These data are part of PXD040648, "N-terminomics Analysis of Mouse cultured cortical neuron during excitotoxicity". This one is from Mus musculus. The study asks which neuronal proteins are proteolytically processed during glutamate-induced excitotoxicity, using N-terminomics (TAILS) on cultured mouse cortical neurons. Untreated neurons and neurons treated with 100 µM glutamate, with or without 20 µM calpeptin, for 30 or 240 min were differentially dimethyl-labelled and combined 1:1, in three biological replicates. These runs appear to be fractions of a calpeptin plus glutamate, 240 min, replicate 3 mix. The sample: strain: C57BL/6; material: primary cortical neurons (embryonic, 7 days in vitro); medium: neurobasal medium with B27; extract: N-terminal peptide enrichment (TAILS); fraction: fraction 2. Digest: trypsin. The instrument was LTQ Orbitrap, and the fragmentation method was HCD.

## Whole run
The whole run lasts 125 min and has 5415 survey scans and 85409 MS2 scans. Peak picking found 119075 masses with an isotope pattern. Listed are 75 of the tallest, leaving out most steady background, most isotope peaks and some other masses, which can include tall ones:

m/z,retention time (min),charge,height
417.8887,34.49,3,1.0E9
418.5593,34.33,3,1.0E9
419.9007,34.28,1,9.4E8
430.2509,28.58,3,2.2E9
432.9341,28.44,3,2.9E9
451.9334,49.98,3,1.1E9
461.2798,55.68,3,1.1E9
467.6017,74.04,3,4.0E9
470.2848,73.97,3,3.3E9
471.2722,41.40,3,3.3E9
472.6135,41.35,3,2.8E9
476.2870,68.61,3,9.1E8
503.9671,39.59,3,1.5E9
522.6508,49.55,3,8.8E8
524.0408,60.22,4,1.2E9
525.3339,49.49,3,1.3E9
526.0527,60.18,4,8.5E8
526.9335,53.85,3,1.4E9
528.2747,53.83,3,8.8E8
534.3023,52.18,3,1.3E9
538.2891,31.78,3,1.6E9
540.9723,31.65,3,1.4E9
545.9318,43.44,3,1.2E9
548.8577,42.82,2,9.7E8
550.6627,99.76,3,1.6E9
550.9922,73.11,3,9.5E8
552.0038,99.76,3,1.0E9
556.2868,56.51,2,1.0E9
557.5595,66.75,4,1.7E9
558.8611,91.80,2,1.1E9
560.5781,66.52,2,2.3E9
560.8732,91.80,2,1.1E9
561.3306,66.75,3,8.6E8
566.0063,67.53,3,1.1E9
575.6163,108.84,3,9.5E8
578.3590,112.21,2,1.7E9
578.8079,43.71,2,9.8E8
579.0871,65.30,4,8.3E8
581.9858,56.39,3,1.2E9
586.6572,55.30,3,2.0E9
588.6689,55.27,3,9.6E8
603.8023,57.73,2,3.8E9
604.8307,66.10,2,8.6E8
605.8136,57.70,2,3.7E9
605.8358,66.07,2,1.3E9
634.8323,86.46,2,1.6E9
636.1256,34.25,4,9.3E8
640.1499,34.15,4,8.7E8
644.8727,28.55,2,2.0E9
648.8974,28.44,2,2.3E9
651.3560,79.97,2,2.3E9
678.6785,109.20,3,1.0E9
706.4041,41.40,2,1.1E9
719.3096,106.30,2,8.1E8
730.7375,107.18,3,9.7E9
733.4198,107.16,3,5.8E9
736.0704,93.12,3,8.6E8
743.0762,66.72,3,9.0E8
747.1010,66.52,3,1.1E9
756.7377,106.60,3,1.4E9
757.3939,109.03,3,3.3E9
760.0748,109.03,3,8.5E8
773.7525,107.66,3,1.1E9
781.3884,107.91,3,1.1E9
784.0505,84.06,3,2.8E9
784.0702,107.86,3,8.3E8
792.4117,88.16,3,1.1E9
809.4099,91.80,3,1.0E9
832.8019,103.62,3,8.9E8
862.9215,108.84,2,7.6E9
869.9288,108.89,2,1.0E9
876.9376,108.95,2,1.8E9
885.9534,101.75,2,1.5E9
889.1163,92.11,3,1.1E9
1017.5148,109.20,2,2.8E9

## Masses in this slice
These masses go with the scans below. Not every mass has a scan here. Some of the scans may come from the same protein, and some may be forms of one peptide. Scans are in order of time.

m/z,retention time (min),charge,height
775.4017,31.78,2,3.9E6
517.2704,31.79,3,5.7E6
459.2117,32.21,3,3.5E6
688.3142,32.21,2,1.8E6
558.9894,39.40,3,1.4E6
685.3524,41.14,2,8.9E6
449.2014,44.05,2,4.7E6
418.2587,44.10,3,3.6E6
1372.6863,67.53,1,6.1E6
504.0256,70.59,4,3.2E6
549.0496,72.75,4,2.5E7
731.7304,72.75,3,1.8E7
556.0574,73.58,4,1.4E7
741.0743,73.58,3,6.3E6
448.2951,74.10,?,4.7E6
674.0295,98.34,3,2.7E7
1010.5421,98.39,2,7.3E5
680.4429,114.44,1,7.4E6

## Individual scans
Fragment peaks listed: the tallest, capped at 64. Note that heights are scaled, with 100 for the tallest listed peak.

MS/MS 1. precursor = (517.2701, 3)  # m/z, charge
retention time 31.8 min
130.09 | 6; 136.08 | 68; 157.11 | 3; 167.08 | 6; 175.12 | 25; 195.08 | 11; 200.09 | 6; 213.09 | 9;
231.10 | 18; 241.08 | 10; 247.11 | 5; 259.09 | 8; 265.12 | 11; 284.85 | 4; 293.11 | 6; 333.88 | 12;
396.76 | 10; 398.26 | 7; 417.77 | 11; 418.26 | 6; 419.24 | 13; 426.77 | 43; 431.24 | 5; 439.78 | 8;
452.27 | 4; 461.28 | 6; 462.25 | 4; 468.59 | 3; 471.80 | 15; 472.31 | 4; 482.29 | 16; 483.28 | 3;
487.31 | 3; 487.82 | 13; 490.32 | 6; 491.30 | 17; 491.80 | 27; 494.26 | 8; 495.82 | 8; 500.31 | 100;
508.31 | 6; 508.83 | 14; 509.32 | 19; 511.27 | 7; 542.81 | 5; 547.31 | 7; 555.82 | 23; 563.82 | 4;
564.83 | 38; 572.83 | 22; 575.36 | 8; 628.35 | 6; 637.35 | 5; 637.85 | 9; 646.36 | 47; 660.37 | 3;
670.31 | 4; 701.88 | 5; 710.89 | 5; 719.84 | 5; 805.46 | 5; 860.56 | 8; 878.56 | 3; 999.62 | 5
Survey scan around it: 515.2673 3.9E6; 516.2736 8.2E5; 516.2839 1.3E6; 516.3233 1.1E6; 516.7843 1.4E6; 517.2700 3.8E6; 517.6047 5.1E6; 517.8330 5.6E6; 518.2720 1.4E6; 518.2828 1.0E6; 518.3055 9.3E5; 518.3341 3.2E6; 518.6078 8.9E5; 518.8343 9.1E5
Assignments: y3+ +PRF 419.24 | y4+ +K(+28.03) 575.36 | y7++ +PNK(+28.03) 471.80 | y8+ +G 999.62 | y8++ 500.31 | y9++ +E 564.83 | y10++ +Y 646.36 | y10+++ 431.24 | y11++ +E 710.89 | b2+ +EE 259.09 | y8-NH3++ 491.80 | y9-H2O++ 555.82 | y10-H2O++ 637.35 | y10-NH3++ 637.85 | y11-H2O++ 701.88 | b2-H2O+ 241.08 | a2+ 231.10 | parent-H2O+++ 511.27 | int EY-CO 265.12 | int EY 293.11 | imm. Y 136.08
Interpretation: EEYEGPNK(+28.03)K(+28.03)PRF
Confidence in the match: 0.85
From: Splicing factor, proline- and glutamine-rich (Sfpq, Q8VIJ6)

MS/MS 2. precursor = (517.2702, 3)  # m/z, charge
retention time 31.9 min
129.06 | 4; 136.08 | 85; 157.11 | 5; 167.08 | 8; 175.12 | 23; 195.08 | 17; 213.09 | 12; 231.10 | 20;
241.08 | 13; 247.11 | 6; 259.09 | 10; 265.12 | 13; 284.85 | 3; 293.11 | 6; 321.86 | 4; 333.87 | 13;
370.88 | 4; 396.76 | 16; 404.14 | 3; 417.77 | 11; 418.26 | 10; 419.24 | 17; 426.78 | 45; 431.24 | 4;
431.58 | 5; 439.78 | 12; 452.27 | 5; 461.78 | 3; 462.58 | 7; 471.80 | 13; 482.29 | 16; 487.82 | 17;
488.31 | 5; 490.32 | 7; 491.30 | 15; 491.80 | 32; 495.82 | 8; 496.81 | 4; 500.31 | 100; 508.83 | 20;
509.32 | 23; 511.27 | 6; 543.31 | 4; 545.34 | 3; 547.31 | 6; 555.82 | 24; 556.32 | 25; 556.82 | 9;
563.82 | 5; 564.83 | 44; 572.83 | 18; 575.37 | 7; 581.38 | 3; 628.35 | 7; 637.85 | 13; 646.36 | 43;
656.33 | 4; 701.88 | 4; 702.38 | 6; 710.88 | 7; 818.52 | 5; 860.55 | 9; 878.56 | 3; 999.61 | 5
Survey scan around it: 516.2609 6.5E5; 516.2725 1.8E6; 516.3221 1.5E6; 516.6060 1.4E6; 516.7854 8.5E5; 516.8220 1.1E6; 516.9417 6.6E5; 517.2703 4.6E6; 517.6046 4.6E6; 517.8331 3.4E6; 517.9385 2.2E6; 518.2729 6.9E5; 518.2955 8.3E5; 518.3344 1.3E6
The same precursor as scan 1 and at about the same time. The peaks in common include that scan's y4+, y7++, y8+, y8++, y9++, y10++, y10+++ and y11++.
Assignments: y3+ +PRF 419.24 | y4+ +K(+28.03) 575.37 | y7++ +PNK(+28.03) 471.80 | y8+ +G 999.61 | y8++ 500.31 | y9++ +E 564.83 | y10++ +Y 646.36 | y10+++ 431.24 | y11++ +E 710.88 | b2+ +EE 259.09 | y8-NH3++ 491.80 | y9-H2O++ 555.82 | y10-NH3++ 637.85 | y11-H2O++ 701.88 | y11-NH3++ 702.38 | b2-H2O+ 241.08 | b3-H2O+ 404.14 | a2+ 231.10 | parent-H2O+++ 511.27 | int EY-CO 265.12 | int EY 293.11 | imm. Y 136.08 | y10+++ iso1 431.58 | y9-H2O++ iso1 556.32
Interpretation: EEYEGPNK(+28.03)K(+28.03)PRF
Confidence in the match: 0.85
From: Splicing factor, proline- and glutamine-rich (Sfpq, Q8VIJ6)

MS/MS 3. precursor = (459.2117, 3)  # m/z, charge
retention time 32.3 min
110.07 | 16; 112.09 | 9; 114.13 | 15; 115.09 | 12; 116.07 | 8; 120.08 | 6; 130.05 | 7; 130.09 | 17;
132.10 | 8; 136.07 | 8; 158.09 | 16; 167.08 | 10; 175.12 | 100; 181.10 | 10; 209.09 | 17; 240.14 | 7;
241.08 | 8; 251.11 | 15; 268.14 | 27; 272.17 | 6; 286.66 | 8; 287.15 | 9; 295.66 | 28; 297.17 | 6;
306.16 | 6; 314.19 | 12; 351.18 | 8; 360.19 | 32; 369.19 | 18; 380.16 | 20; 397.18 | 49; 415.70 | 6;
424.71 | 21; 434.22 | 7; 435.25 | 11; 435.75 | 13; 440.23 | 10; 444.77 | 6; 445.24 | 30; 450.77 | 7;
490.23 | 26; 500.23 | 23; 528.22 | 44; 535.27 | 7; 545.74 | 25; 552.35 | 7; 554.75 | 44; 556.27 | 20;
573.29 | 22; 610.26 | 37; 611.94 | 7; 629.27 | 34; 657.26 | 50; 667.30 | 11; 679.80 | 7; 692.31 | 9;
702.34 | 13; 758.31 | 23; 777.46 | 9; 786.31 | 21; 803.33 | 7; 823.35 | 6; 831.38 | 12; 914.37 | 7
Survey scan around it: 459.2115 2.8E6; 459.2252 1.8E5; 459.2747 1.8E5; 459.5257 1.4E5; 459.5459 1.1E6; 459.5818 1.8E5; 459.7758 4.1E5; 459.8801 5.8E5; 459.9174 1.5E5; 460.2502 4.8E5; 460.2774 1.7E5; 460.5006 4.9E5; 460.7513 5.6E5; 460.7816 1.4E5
Assignments: y1+ +R 175.12 | y4++ +QMR 295.66 | y5++ +E 360.19 | y6++ +E 424.71 | y7++ +M 490.23 | y8++ +E 554.75 | b2+ +(-17.03)-QR 268.14 | b3+ +E 397.18 | b4+ +M 528.22 | b5+ +E 657.26 | b6+ +E 786.31 | b7+ +Q 914.37 | y1-NH3+ 158.09 | y2-NH3+ 314.19 | y3-NH3+ 445.24 | y4-NH3+ 573.29 | y4-NH3++ 287.15 | y5-NH3+ 702.34 | y5-H2O++ 351.18 | y6-NH3+ 831.38 | y6-H2O++ 415.70 | y8-H2O++ 545.74 | b2-NH3+ 251.11 | b3-NH3+ 380.16 | a2+ 240.14 | a3+ 369.19 | a4+ 500.23 | a5+ 629.27 | a6+ 758.31 | imm. R-NH3 112.09
Interpretation: (-17.03)-QREMEEQMRR
Confidence in the match: 0.99
From: Splicing factor, proline- and glutamine-rich (Sfpq, Q8VIJ6)

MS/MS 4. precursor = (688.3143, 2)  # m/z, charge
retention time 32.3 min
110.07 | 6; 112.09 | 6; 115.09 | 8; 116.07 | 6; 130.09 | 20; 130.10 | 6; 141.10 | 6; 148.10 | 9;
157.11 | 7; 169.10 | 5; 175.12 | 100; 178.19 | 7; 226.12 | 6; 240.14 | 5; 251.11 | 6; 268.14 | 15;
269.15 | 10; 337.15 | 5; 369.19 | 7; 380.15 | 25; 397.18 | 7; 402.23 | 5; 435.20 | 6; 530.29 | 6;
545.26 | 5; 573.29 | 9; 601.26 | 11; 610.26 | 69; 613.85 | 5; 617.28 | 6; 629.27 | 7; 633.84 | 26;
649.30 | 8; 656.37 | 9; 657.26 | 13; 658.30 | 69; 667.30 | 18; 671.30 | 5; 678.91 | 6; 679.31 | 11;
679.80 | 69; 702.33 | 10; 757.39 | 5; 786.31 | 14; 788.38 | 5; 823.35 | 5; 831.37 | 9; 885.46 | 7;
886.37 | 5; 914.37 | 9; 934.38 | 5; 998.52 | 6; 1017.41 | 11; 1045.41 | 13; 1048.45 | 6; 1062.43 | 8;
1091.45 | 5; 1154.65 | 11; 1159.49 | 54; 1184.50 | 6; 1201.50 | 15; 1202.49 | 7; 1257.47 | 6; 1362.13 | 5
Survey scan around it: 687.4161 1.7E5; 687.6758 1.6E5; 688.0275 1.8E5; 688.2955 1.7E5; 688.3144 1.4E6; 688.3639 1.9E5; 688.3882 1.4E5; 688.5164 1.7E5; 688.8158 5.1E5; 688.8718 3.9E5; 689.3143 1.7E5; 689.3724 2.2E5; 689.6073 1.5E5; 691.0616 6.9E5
The same neutral mass as scan 3, in a different charge state and at about the same time. Shared peaks include scan 3's b2+, b3+, b5+, b6+, b7+ and y1+.
Assignments: y1+ +R 175.12 | b2+ +(-17.03)-QR 268.14 | b3+ +E 397.18 | b5+ +ME 657.26 | b6+ +E 786.31 | b7+ +Q 914.37 | b8+ +M 1045.41 | b9+ +R 1201.50 | b9++ 601.26 | y1-H2O+ 157.11 | y4-NH3+ 573.29 | y5-NH3+ 702.33 | y6-NH3+ 831.37 | y8-NH3+ 1091.45 | b2-NH3+ 251.11 | b3-NH3+ 380.15 | a2+ 240.14 | a3+ 369.19 | a5+ 629.27 | a7+ 886.37 | a8+ 1017.41 | parent-H2O++ 679.31 | parent-NH3++ 679.80 | imm. R-NH3 112.09
Interpretation: (-17.03)-QREMEEQMRR
Confidence in the match: 0.99
From: Splicing factor, proline- and glutamine-rich (Sfpq, Q8VIJ6)

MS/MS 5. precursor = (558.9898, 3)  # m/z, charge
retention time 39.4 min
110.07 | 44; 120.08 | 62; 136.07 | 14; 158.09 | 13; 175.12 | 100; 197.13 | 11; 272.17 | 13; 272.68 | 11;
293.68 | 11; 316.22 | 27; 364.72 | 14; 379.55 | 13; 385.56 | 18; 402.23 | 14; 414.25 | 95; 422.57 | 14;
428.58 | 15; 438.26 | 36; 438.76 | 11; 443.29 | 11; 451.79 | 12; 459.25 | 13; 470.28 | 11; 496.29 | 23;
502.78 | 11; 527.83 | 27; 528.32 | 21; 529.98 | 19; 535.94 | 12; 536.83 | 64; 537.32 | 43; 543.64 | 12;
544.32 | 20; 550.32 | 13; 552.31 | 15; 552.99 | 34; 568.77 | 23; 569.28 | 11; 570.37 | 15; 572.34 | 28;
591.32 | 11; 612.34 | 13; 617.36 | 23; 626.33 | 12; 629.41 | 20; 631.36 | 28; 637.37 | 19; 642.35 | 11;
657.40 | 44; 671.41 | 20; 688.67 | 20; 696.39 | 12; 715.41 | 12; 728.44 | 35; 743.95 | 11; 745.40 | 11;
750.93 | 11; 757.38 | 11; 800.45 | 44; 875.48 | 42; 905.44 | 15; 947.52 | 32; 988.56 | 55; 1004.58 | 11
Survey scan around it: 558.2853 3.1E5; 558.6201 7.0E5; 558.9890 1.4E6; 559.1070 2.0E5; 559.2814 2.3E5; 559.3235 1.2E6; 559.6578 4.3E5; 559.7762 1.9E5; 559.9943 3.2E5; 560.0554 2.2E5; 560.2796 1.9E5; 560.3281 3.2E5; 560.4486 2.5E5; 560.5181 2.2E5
Assignments: y1+ +R 175.12 | y4+ +PAA 414.25 | y5+ +K(+28.03) 570.37 | y6+ +S 657.40 | y7+ +A 728.44 | y7++ 364.72 | y8++ +F 438.26 | y9++ +E 502.78 | y10++ +V 552.31 | y12++ +GI 637.37 | y14++ +GK(+28.03) 743.95 | y14+++ 496.29 | y15+++ +T 529.98 | b4+ 402.23 | b5+ +G 459.25 | b6+ +I 572.34 | b7+ +V 671.41 | b8+ +E 800.45 | b9+ +F 947.52 | b12++ +ASK(+28.03) 631.36 | b14++ +PA 715.41 | b15++ +A 750.93 | y1-NH3+ 158.09 | parent-H2O+++ 552.99 | imm. F 120.08
Interpretation: STGK(+28.03)GIVEFASK(+28.03)PAAR
Confidence in the match: 0.85
From: Splicing factor, proline- and glutamine-rich (Sfpq, Q8VIJ6)

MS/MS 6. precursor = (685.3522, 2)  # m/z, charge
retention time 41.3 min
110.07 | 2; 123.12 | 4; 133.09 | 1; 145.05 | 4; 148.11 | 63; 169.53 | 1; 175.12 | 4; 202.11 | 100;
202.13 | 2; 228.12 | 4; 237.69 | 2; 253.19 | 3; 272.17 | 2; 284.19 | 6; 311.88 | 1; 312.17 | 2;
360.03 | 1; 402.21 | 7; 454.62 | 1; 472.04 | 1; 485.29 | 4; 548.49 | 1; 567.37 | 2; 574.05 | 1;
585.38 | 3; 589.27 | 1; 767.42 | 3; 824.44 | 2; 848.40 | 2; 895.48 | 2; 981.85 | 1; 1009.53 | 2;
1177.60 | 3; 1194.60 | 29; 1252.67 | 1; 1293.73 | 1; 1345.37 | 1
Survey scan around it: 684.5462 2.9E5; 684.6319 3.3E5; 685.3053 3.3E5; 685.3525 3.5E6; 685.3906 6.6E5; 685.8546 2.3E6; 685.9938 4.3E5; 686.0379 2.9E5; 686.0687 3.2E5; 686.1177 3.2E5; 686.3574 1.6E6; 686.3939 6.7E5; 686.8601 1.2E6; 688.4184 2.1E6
Assignments: y1+ +R 175.12 | y2+ +P 272.17 | y8+ 767.42 | y9+ +G 824.44 | y10+ +A 895.48 | y12+ +GG 1009.53 | y14+ +GQ 1194.60 | y3-NH3+ 312.17 | b14-H2O+ 1177.60 | a1+ 148.11
Interpretation: (+28.03)-FGQGGAGPVGGQGPR
Confidence in the match: 0.90
From: Splicing factor, proline- and glutamine-rich (Sfpq, Q8VIJ6)

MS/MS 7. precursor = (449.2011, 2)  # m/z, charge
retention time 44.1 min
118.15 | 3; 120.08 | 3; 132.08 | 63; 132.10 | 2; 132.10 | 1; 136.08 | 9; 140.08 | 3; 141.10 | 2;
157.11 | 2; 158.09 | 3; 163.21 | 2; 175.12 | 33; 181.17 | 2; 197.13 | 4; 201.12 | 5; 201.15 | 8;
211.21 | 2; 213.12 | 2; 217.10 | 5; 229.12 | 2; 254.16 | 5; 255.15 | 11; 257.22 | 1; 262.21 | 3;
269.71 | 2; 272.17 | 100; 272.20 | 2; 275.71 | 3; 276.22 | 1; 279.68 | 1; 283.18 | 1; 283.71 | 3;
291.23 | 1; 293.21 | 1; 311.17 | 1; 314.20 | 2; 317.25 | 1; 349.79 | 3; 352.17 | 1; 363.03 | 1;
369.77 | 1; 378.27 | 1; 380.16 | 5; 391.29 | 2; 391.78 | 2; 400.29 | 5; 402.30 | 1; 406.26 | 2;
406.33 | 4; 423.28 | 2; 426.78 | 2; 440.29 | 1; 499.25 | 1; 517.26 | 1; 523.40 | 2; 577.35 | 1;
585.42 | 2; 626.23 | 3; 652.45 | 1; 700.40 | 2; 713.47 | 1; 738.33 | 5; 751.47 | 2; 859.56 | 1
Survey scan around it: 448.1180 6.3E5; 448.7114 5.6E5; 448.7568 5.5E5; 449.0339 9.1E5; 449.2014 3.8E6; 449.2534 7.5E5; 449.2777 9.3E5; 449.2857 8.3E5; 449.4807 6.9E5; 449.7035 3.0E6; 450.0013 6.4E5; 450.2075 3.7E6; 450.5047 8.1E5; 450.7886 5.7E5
Assignments: y1+ +R 175.12 | y2+ +P 272.17 | y6+ 738.33 | b2+ +(+28.03)-MG 217.10 | b3+ +Y 380.16 | b5+ +MD 626.23 | y1-H2O+ 157.11 | y1-NH3+ 158.09 | y2-H2O+ 254.16 | y2-NH3+ 255.15 | a1+ 132.08 | a3+ 352.17 | imm. Y 136.08
Interpretation: (+28.03)-MGYMDPR
Confidence in the match: 0.90
From: Splicing factor, proline- and glutamine-rich (Sfpq, Q8VIJ6)

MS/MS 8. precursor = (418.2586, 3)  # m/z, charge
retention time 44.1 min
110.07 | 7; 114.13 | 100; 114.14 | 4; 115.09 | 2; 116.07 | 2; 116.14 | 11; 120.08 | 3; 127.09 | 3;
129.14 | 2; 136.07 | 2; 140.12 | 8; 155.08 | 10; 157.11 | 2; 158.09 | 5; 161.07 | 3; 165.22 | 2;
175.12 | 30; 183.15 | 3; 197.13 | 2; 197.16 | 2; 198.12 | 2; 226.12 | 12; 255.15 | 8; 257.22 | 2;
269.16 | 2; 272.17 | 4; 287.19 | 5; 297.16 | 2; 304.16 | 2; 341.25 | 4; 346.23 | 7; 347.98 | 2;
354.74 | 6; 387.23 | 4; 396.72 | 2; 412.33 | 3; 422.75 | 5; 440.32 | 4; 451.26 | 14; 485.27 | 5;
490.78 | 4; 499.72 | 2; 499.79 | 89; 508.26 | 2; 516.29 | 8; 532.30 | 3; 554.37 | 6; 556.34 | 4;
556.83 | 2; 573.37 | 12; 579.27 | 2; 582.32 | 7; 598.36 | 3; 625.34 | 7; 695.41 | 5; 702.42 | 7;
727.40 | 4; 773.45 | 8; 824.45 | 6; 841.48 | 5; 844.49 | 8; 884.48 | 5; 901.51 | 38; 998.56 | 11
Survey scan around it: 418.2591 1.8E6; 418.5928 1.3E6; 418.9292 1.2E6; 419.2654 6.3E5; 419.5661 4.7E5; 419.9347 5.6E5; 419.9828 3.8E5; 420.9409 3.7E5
Assignments: y1+ +R 175.12 | y2+ +E 304.16 | y4+ +K(+28.03)I 573.37 | y4++ 287.19 | y5+ +E 702.42 | y6+ +A 773.45 | y6++ 387.23 | y7+ +A 844.49 | y7++ 422.75 | y8+ +G 901.51 | y8++ 451.26 | y9+ +P 998.56 | y9++ 499.79 | y1-H2O+ 157.11 | y1-NH3+ 158.09 | y8-NH3+ 884.48 | y9-H2O++ 490.78 | a1+ 114.13 | int PG-CO 127.09 | int PG 155.08 | int PGA 226.12 | int PGAA 297.16 | int PGAAEK(+28.03) 582.32
Interpretation: (+28.03)-IIPGAAEK(+28.03)IER
Confidence in the match: 0.90
From: Septin-2 (Septin2, P42208)

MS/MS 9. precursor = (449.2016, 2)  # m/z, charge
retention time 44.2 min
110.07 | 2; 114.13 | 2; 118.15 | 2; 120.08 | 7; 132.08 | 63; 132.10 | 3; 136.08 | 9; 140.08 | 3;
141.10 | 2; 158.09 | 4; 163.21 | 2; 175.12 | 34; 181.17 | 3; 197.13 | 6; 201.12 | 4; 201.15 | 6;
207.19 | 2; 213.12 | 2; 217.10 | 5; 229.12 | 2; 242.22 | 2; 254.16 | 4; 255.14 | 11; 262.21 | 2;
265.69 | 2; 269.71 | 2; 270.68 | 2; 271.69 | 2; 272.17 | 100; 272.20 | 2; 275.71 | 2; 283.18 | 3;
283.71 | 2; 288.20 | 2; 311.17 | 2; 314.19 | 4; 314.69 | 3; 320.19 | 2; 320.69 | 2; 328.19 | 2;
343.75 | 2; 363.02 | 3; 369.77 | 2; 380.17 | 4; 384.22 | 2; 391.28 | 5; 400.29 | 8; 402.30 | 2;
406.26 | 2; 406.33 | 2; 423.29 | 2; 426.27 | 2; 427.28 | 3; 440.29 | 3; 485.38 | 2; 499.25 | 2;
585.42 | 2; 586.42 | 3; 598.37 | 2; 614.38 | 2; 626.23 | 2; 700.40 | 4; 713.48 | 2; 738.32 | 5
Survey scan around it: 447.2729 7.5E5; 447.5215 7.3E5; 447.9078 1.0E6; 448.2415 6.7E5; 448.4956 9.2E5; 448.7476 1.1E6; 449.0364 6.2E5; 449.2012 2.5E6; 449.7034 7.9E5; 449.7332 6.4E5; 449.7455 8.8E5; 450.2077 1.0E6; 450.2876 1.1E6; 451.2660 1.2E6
Same precursor as scan 7 and at about the same time. The peaks in common include that scan's b2+, b3+, b5+, y1+, y2+ and y6+.
Assignments: y1+ +R 175.12 | y2+ +P 272.17 | y6+ 738.32 | b2+ +(+28.03)-MG 217.10 | b3+ +Y 380.17 | b5+ +MD 626.23 | y1-NH3+ 158.09 | y2-H2O+ 254.16 | y2-NH3+ 255.14 | a1+ 132.08 | imm. Y 136.08
Interpretation: (+28.03)-MGYMDPR
Confidence in the match: 0.90
From: Splicing factor, proline- and glutamine-rich (Sfpq, Q8VIJ6)

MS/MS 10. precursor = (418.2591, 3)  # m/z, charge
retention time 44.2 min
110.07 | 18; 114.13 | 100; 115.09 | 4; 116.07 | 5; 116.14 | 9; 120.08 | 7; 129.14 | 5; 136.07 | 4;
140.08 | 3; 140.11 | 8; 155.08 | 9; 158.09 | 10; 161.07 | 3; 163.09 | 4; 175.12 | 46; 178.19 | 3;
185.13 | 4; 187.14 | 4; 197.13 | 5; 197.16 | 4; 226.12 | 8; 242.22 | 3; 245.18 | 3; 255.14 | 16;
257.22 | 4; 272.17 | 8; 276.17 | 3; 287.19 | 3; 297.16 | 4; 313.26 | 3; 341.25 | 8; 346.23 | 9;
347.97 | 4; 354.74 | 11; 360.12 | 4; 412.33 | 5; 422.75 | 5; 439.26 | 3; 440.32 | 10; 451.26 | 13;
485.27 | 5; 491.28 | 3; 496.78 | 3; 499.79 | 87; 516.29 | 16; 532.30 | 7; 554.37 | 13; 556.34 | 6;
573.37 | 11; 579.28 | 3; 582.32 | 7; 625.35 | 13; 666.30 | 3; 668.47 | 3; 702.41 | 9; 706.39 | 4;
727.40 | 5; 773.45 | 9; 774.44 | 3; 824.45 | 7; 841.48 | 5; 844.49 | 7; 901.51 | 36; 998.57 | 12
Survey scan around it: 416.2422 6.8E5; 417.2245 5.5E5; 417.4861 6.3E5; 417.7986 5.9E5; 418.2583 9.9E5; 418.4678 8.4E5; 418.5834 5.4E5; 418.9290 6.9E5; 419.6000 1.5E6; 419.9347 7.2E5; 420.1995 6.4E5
Same precursor as scan 8 and at about the same time. The peaks in common include scan 8's y5+, y6+, y7+, y7++, y8+, y8++, y9+ and y9++.
Assignments: y1+ +R 175.12 | y4+ +K(+28.03)IE 573.37 | y4++ 287.19 | y5+ +E 702.41 | y6+ +A 773.45 | y7+ +A 844.49 | y7++ 422.75 | y8+ +G 901.51 | y8++ 451.26 | y9+ +P 998.57 | y9++ 499.79 | y1-NH3+ 158.09 | a1+ 114.13 | int PG 155.08 | int PGA 226.12 | int PGAA 297.16 | int PGAAEK(+28.03) 582.32
Interpretation: (+28.03)-IIPGAAEK(+28.03)IER
Confidence in the match: 0.90
From: Septin-2 (Septin2, P42208)

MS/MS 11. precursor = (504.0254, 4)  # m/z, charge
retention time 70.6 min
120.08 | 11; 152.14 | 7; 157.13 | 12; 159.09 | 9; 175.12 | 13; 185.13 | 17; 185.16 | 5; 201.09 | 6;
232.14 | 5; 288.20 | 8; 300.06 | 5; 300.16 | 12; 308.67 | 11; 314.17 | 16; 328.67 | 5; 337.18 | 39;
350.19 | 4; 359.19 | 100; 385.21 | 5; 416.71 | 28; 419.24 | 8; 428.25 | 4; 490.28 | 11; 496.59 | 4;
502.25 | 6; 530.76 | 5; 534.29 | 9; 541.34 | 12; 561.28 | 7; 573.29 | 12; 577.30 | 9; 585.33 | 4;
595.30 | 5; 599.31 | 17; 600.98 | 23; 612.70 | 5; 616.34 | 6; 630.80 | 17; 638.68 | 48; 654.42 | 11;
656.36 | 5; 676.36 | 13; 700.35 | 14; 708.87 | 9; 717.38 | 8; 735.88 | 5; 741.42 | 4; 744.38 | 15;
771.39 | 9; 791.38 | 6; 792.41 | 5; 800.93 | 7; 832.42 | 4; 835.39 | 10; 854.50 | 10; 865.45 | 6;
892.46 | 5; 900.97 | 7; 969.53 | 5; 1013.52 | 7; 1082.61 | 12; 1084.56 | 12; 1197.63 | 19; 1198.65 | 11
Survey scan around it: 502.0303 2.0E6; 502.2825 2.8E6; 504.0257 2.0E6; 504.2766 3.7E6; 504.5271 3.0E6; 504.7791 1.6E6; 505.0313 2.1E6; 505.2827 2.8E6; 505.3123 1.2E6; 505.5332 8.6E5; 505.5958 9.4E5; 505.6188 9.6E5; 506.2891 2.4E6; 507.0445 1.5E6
Assignments: y1+ +R 175.12 | y2+ +G 232.14 | y5+ +PMR 616.34 | y5++ 308.67 | y6+ +T 717.38 | y6++ 359.19 | y7+ +D 832.42 | y7++ 416.71 | y9++ +LD 530.76 | y11++ +AE 630.80 | y12++ +K(+28.03) 708.87 | y13++ +A 744.38 | y13+++ 496.59 | y14++ +I 800.93 | y14+++ 534.29 | y15++ +E 865.45 | y15+++ 577.30 | y16++ +A 900.97 | y16+++ 600.98 | y17+++ +L 638.68 | y4-NH3+ 502.25 | y5-NH3+ 599.31 | y5-NH3++ 300.16 | y6-NH3+ 700.35 | y6-H2O++ 350.19 | y13-NH3++ 735.88 | y14-NH3++ 792.41 | y16-NH3++ 892.46 | a2+ 185.16 | int LA-CO 157.13 | int LA 185.13 | int AE 201.09 | int LAE 314.17 | int AEIA 385.21 | int AK(+28.03)AE 428.25
Interpretation: (+28.03)-ALAEIAK(+28.03)AELDDTPMRGR
Confidence in the match: 0.90
From: Splicing factor, proline- and glutamine-rich (Sfpq, Q8VIJ6)

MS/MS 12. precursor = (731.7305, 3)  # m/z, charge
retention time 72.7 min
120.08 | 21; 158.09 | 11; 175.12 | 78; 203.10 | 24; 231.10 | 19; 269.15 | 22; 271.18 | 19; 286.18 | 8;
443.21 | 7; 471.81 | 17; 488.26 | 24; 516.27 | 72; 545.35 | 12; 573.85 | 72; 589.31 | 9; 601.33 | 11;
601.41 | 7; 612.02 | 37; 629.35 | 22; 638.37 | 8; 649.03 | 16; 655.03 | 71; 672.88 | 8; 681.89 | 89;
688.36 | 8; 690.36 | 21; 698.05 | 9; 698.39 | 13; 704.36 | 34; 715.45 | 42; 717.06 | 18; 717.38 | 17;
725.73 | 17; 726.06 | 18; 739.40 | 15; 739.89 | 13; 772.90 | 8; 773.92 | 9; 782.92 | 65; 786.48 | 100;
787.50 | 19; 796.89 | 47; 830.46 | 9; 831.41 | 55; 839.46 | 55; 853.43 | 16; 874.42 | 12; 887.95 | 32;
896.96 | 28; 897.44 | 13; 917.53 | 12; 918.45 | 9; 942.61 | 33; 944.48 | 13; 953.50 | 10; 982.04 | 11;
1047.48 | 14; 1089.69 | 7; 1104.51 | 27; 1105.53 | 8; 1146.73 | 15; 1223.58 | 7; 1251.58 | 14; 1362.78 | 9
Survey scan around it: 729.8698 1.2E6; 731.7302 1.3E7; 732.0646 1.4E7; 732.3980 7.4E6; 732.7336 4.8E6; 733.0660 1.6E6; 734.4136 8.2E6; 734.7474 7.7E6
Assignments: y1+ +R 175.12 | y5+ 601.41 | y6+ +N 715.45 | y7+ +A 786.48 | y8+ +K(+28.03) 942.61 | y8++ 471.81 | y9+ +F 1089.69 | y9++ 545.35 | y10++ +G 573.85 | y11++ +E 638.37 | y12+ +S 1362.78 | y12++ 681.89 | y13++ +D 739.40 | y14++ +S 782.92 | y15++ +I 839.46 | y16++ +K(+28.03) 917.53 | y16+++ 612.02 | y17++ +E 982.04 | y17+++ 655.03 | y18+++ +E 698.05 | b2+ +TE 231.10 | b4+ +EK(+28.03) 516.27 | b5+ +I 629.35 | b7+ +SD 831.41 | b8+ +S 918.45 | b9+ +E 1047.48 | b10+ +G 1104.51 | b11+ +F 1251.58 | b12++ +K(+28.03) 704.36 | b14++ +AN 796.89 | b15++ +L 853.43 | b16++ +S 896.96 | b17++ +L 953.50 | y1-NH3+ 158.09 | y2-NH3+ 271.18 | y12-H2O++ 672.88 | y14-H2O++ 773.92 | y15-H2O++ 830.46 | b16-H2O++ 887.95 | b17-H2O++ 944.48 | a2+ 203.10 | a11+ 1223.58 | parent-H2O+++ 725.73 | parent-NH3+++ 726.06 | int EK(+28.03) 286.18 | imm. F 120.08 | y18+++ iso1 698.39
Interpretation: TEEK(+28.03)ISDSEGFK(+28.03)ANLSLLR
Confidence in the match: 0.90
From: Splicing factor, proline- and glutamine-rich (Sfpq, Q8VIJ6)

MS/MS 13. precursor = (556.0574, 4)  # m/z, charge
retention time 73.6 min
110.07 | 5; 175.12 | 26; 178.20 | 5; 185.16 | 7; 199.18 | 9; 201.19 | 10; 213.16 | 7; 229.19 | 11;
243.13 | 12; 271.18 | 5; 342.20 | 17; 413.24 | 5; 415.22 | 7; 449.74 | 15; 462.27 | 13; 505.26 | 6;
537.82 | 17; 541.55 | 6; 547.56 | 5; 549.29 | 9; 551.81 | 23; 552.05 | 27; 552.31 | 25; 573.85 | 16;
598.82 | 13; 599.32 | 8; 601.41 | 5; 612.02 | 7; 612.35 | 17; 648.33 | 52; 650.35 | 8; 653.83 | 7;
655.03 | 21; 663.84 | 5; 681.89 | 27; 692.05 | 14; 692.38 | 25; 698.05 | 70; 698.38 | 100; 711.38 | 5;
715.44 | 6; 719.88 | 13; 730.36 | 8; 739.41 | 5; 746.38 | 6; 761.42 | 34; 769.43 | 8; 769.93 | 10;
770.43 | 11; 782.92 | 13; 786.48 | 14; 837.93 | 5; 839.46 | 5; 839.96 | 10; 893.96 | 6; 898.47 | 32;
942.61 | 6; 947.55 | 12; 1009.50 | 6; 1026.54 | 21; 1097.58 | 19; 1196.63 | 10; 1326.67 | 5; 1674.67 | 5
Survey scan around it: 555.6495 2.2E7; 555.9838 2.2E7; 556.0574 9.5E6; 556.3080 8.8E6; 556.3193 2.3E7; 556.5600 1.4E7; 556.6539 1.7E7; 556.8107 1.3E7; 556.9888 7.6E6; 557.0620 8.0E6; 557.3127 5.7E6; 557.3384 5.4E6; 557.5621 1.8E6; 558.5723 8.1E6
Against scan 12, the neutral mass is about 28.03 Da heavier. Shared peaks include scan 12's y10++, y12++, y13++, y14++, y15++, y16+++, y17+++ and y18+++.
Assignments: y1+ +R 175.12 | y5+ 601.41 | y6+ +N 715.44 | y7+ +A 786.48 | y8+ +K(+28.03) 942.61 | y10++ +GF 573.85 | y12++ +SE 681.89 | y13++ +D 739.41 | y14++ +S 782.92 | y15++ +I 839.46 | y16+++ +K(+28.03) 612.02 | y17+++ +E 655.03 | y18+++ +E 698.05 | y2-NH3+ 271.18 | parent-NH3++++ 551.81 | int EEK(+28.03) 415.22 | parent-NH3++++ iso1 552.05 | parent-NH3++++ iso2 552.31 | y18+++ iso1 698.38
Interpretation: (+28.03)-TEEK(+28.03)ISDSEGFK(+28.03)ANLSLLR
Confidence in the match: 0.90
From: Splicing factor, proline- and glutamine-rich (Sfpq, Q8VIJ6)

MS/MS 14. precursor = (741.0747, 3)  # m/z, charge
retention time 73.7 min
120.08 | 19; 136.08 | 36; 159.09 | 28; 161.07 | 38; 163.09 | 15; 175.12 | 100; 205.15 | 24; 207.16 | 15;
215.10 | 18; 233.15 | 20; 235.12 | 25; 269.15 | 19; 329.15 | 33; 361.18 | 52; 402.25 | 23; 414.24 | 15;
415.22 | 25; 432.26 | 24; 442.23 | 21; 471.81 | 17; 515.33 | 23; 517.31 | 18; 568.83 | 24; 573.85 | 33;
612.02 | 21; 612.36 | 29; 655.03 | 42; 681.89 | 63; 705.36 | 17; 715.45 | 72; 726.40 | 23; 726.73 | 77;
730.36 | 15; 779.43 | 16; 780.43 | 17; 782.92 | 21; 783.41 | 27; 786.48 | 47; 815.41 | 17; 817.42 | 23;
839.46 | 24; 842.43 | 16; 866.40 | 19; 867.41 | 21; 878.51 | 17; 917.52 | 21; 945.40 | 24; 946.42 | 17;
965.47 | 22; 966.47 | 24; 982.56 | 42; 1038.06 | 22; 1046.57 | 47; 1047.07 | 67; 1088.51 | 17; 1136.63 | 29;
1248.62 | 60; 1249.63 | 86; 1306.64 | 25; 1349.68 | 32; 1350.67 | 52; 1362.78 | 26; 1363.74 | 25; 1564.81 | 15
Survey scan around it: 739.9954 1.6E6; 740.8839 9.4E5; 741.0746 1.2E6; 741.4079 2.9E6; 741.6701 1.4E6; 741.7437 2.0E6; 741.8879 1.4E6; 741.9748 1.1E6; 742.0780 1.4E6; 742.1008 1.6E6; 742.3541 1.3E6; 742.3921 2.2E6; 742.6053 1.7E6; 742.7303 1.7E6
Same neutral mass as scan 13, at another charge and at about the same time. Shared peaks include scan 13's y6+, y7+, y10++, y12++, y14++, y15++, y16+++ and y17+++.
Assignments: y1+ +R 175.12 | y6+ 715.45 | y7+ +A 786.48 | y8++ +K(+28.03) 471.81 | y10++ +GF 573.85 | y12+ +SE 1362.78 | y12++ 681.89 | y14+ +SD 1564.81 | y14++ 782.92 | y15++ +I 839.46 | y16++ +K(+28.03) 917.52 | y16+++ 612.02 | y17+++ +E 655.03 | y18++ +E 1046.57 | y18-NH3++ 1038.06 | b6-H2O+ 726.40 | imm. F 120.08 | y16+++ iso1 612.36 | y14++ iso1 783.41 | y18++ iso1 1047.07
Interpretation: (+28.03)-TEEK(+28.03)ISDSEGFK(+28.03)ANLSLLR
Confidence in the match: 0.90
From: Splicing factor, proline- and glutamine-rich (Sfpq, Q8VIJ6)

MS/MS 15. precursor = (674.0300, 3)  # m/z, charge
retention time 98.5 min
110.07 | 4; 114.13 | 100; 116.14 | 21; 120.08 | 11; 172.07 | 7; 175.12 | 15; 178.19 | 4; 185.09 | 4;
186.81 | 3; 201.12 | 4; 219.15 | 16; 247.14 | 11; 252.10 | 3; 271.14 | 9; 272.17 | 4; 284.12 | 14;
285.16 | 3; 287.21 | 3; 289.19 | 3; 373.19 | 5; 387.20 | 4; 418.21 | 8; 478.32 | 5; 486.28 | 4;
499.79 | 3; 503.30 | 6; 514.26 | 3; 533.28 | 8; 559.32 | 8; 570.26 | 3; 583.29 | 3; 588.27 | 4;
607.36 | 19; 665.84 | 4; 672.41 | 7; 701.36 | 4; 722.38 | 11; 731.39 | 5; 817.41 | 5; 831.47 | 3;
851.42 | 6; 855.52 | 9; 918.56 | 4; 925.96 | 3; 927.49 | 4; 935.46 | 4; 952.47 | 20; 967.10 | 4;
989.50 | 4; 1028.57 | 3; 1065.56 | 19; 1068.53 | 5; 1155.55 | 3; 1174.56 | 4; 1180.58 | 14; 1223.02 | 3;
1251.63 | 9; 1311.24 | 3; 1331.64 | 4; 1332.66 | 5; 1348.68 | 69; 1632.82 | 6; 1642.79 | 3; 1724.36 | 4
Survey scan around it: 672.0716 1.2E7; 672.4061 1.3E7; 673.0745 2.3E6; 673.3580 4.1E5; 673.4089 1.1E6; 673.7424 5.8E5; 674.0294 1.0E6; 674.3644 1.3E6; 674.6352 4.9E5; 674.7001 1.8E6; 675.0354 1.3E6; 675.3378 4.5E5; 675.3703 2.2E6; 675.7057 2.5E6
Assignments: y1+ +R 175.12 | y3+ +FK(+28.03) 478.32 | y4+ +E 607.36 | y5+ +D 722.38 | y6+ +E 851.42 | y7+ +T 952.47 | y8+ +I 1065.56 | y8++ 533.28 | y9+ +D 1180.58 | y10+ +A 1251.63 | y11+ +P 1348.68 | y12++ +L 731.39 | y14+ +GN 1632.82 | b2+ +(+28.03)-LF 289.19 | b5+ +VGN 559.32 | b6+ +L 672.41 | y7-NH3+ 935.46 | y11-NH3+ 1331.64 | y11-H2O++ 665.84 | a1+ 114.13 | int GN 172.07 | int FV-CO 219.15 | int FV 247.14 | int VGN 271.14 | int PAD 284.12 | int GNL 285.16 | int FVGN 418.21 | imm. F 120.08
Interpretation: (+28.03)-LFVGNLPADITEDEFK(+28.03)R
Confidence in the match: 0.90
From: Splicing factor, proline- and glutamine-rich (Sfpq, Q8VIJ6)

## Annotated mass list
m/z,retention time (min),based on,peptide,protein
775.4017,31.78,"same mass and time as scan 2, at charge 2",EEYEGPNK(+28.03)K(+28.03)PRF,Sfpq
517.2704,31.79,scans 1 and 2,EEYEGPNK(+28.03)K(+28.03)PRF,Sfpq
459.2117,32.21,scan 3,(-17.03)-QREMEEQMRR,Sfpq
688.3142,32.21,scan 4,(-17.03)-QREMEEQMRR,Sfpq
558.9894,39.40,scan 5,STGK(+28.03)GIVEFASK(+28.03)PAAR,Sfpq
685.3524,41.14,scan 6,(+28.03)-FGQGGAGPVGGQGPR,Sfpq
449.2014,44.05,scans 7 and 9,(+28.03)-MGYMDPR,Sfpq
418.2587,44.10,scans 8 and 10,(+28.03)-IIPGAAEK(+28.03)IER,Septin2
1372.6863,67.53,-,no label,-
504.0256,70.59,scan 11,(+28.03)-ALAEIAK(+28.03)AELDDTPMRGR,Sfpq
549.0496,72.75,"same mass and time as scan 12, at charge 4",TEEK(+28.03)ISDSEGFK(+28.03)ANLSLLR,Sfpq
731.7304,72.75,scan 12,TEEK(+28.03)ISDSEGFK(+28.03)ANLSLLR,Sfpq
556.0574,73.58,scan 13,(+28.03)-TEEK(+28.03)ISDSEGFK(+28.03)ANLSLLR,Sfpq
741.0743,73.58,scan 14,(+28.03)-TEEK(+28.03)ISDSEGFK(+28.03)ANLSLLR,Sfpq
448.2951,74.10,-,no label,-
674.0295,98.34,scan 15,(+28.03)-LFVGNLPADITEDEFK(+28.03)R,Sfpq
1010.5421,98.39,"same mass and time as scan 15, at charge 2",(+28.03)-LFVGNLPADITEDEFK(+28.03)R,Sfpq
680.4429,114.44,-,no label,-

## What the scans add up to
- Scans 1, 2, 3, 4, 5, 6, 7, 9, 11, 12, 13, 14 and 15: 8 peptides of Splicing factor, proline- and glutamine-rich (Sfpq, Q8VIJ6). These scans cover residues 260-278, 291-307, 335-352, 402-417, 574-583, 592-598, 659-673 and 688-699 of its 699 residues.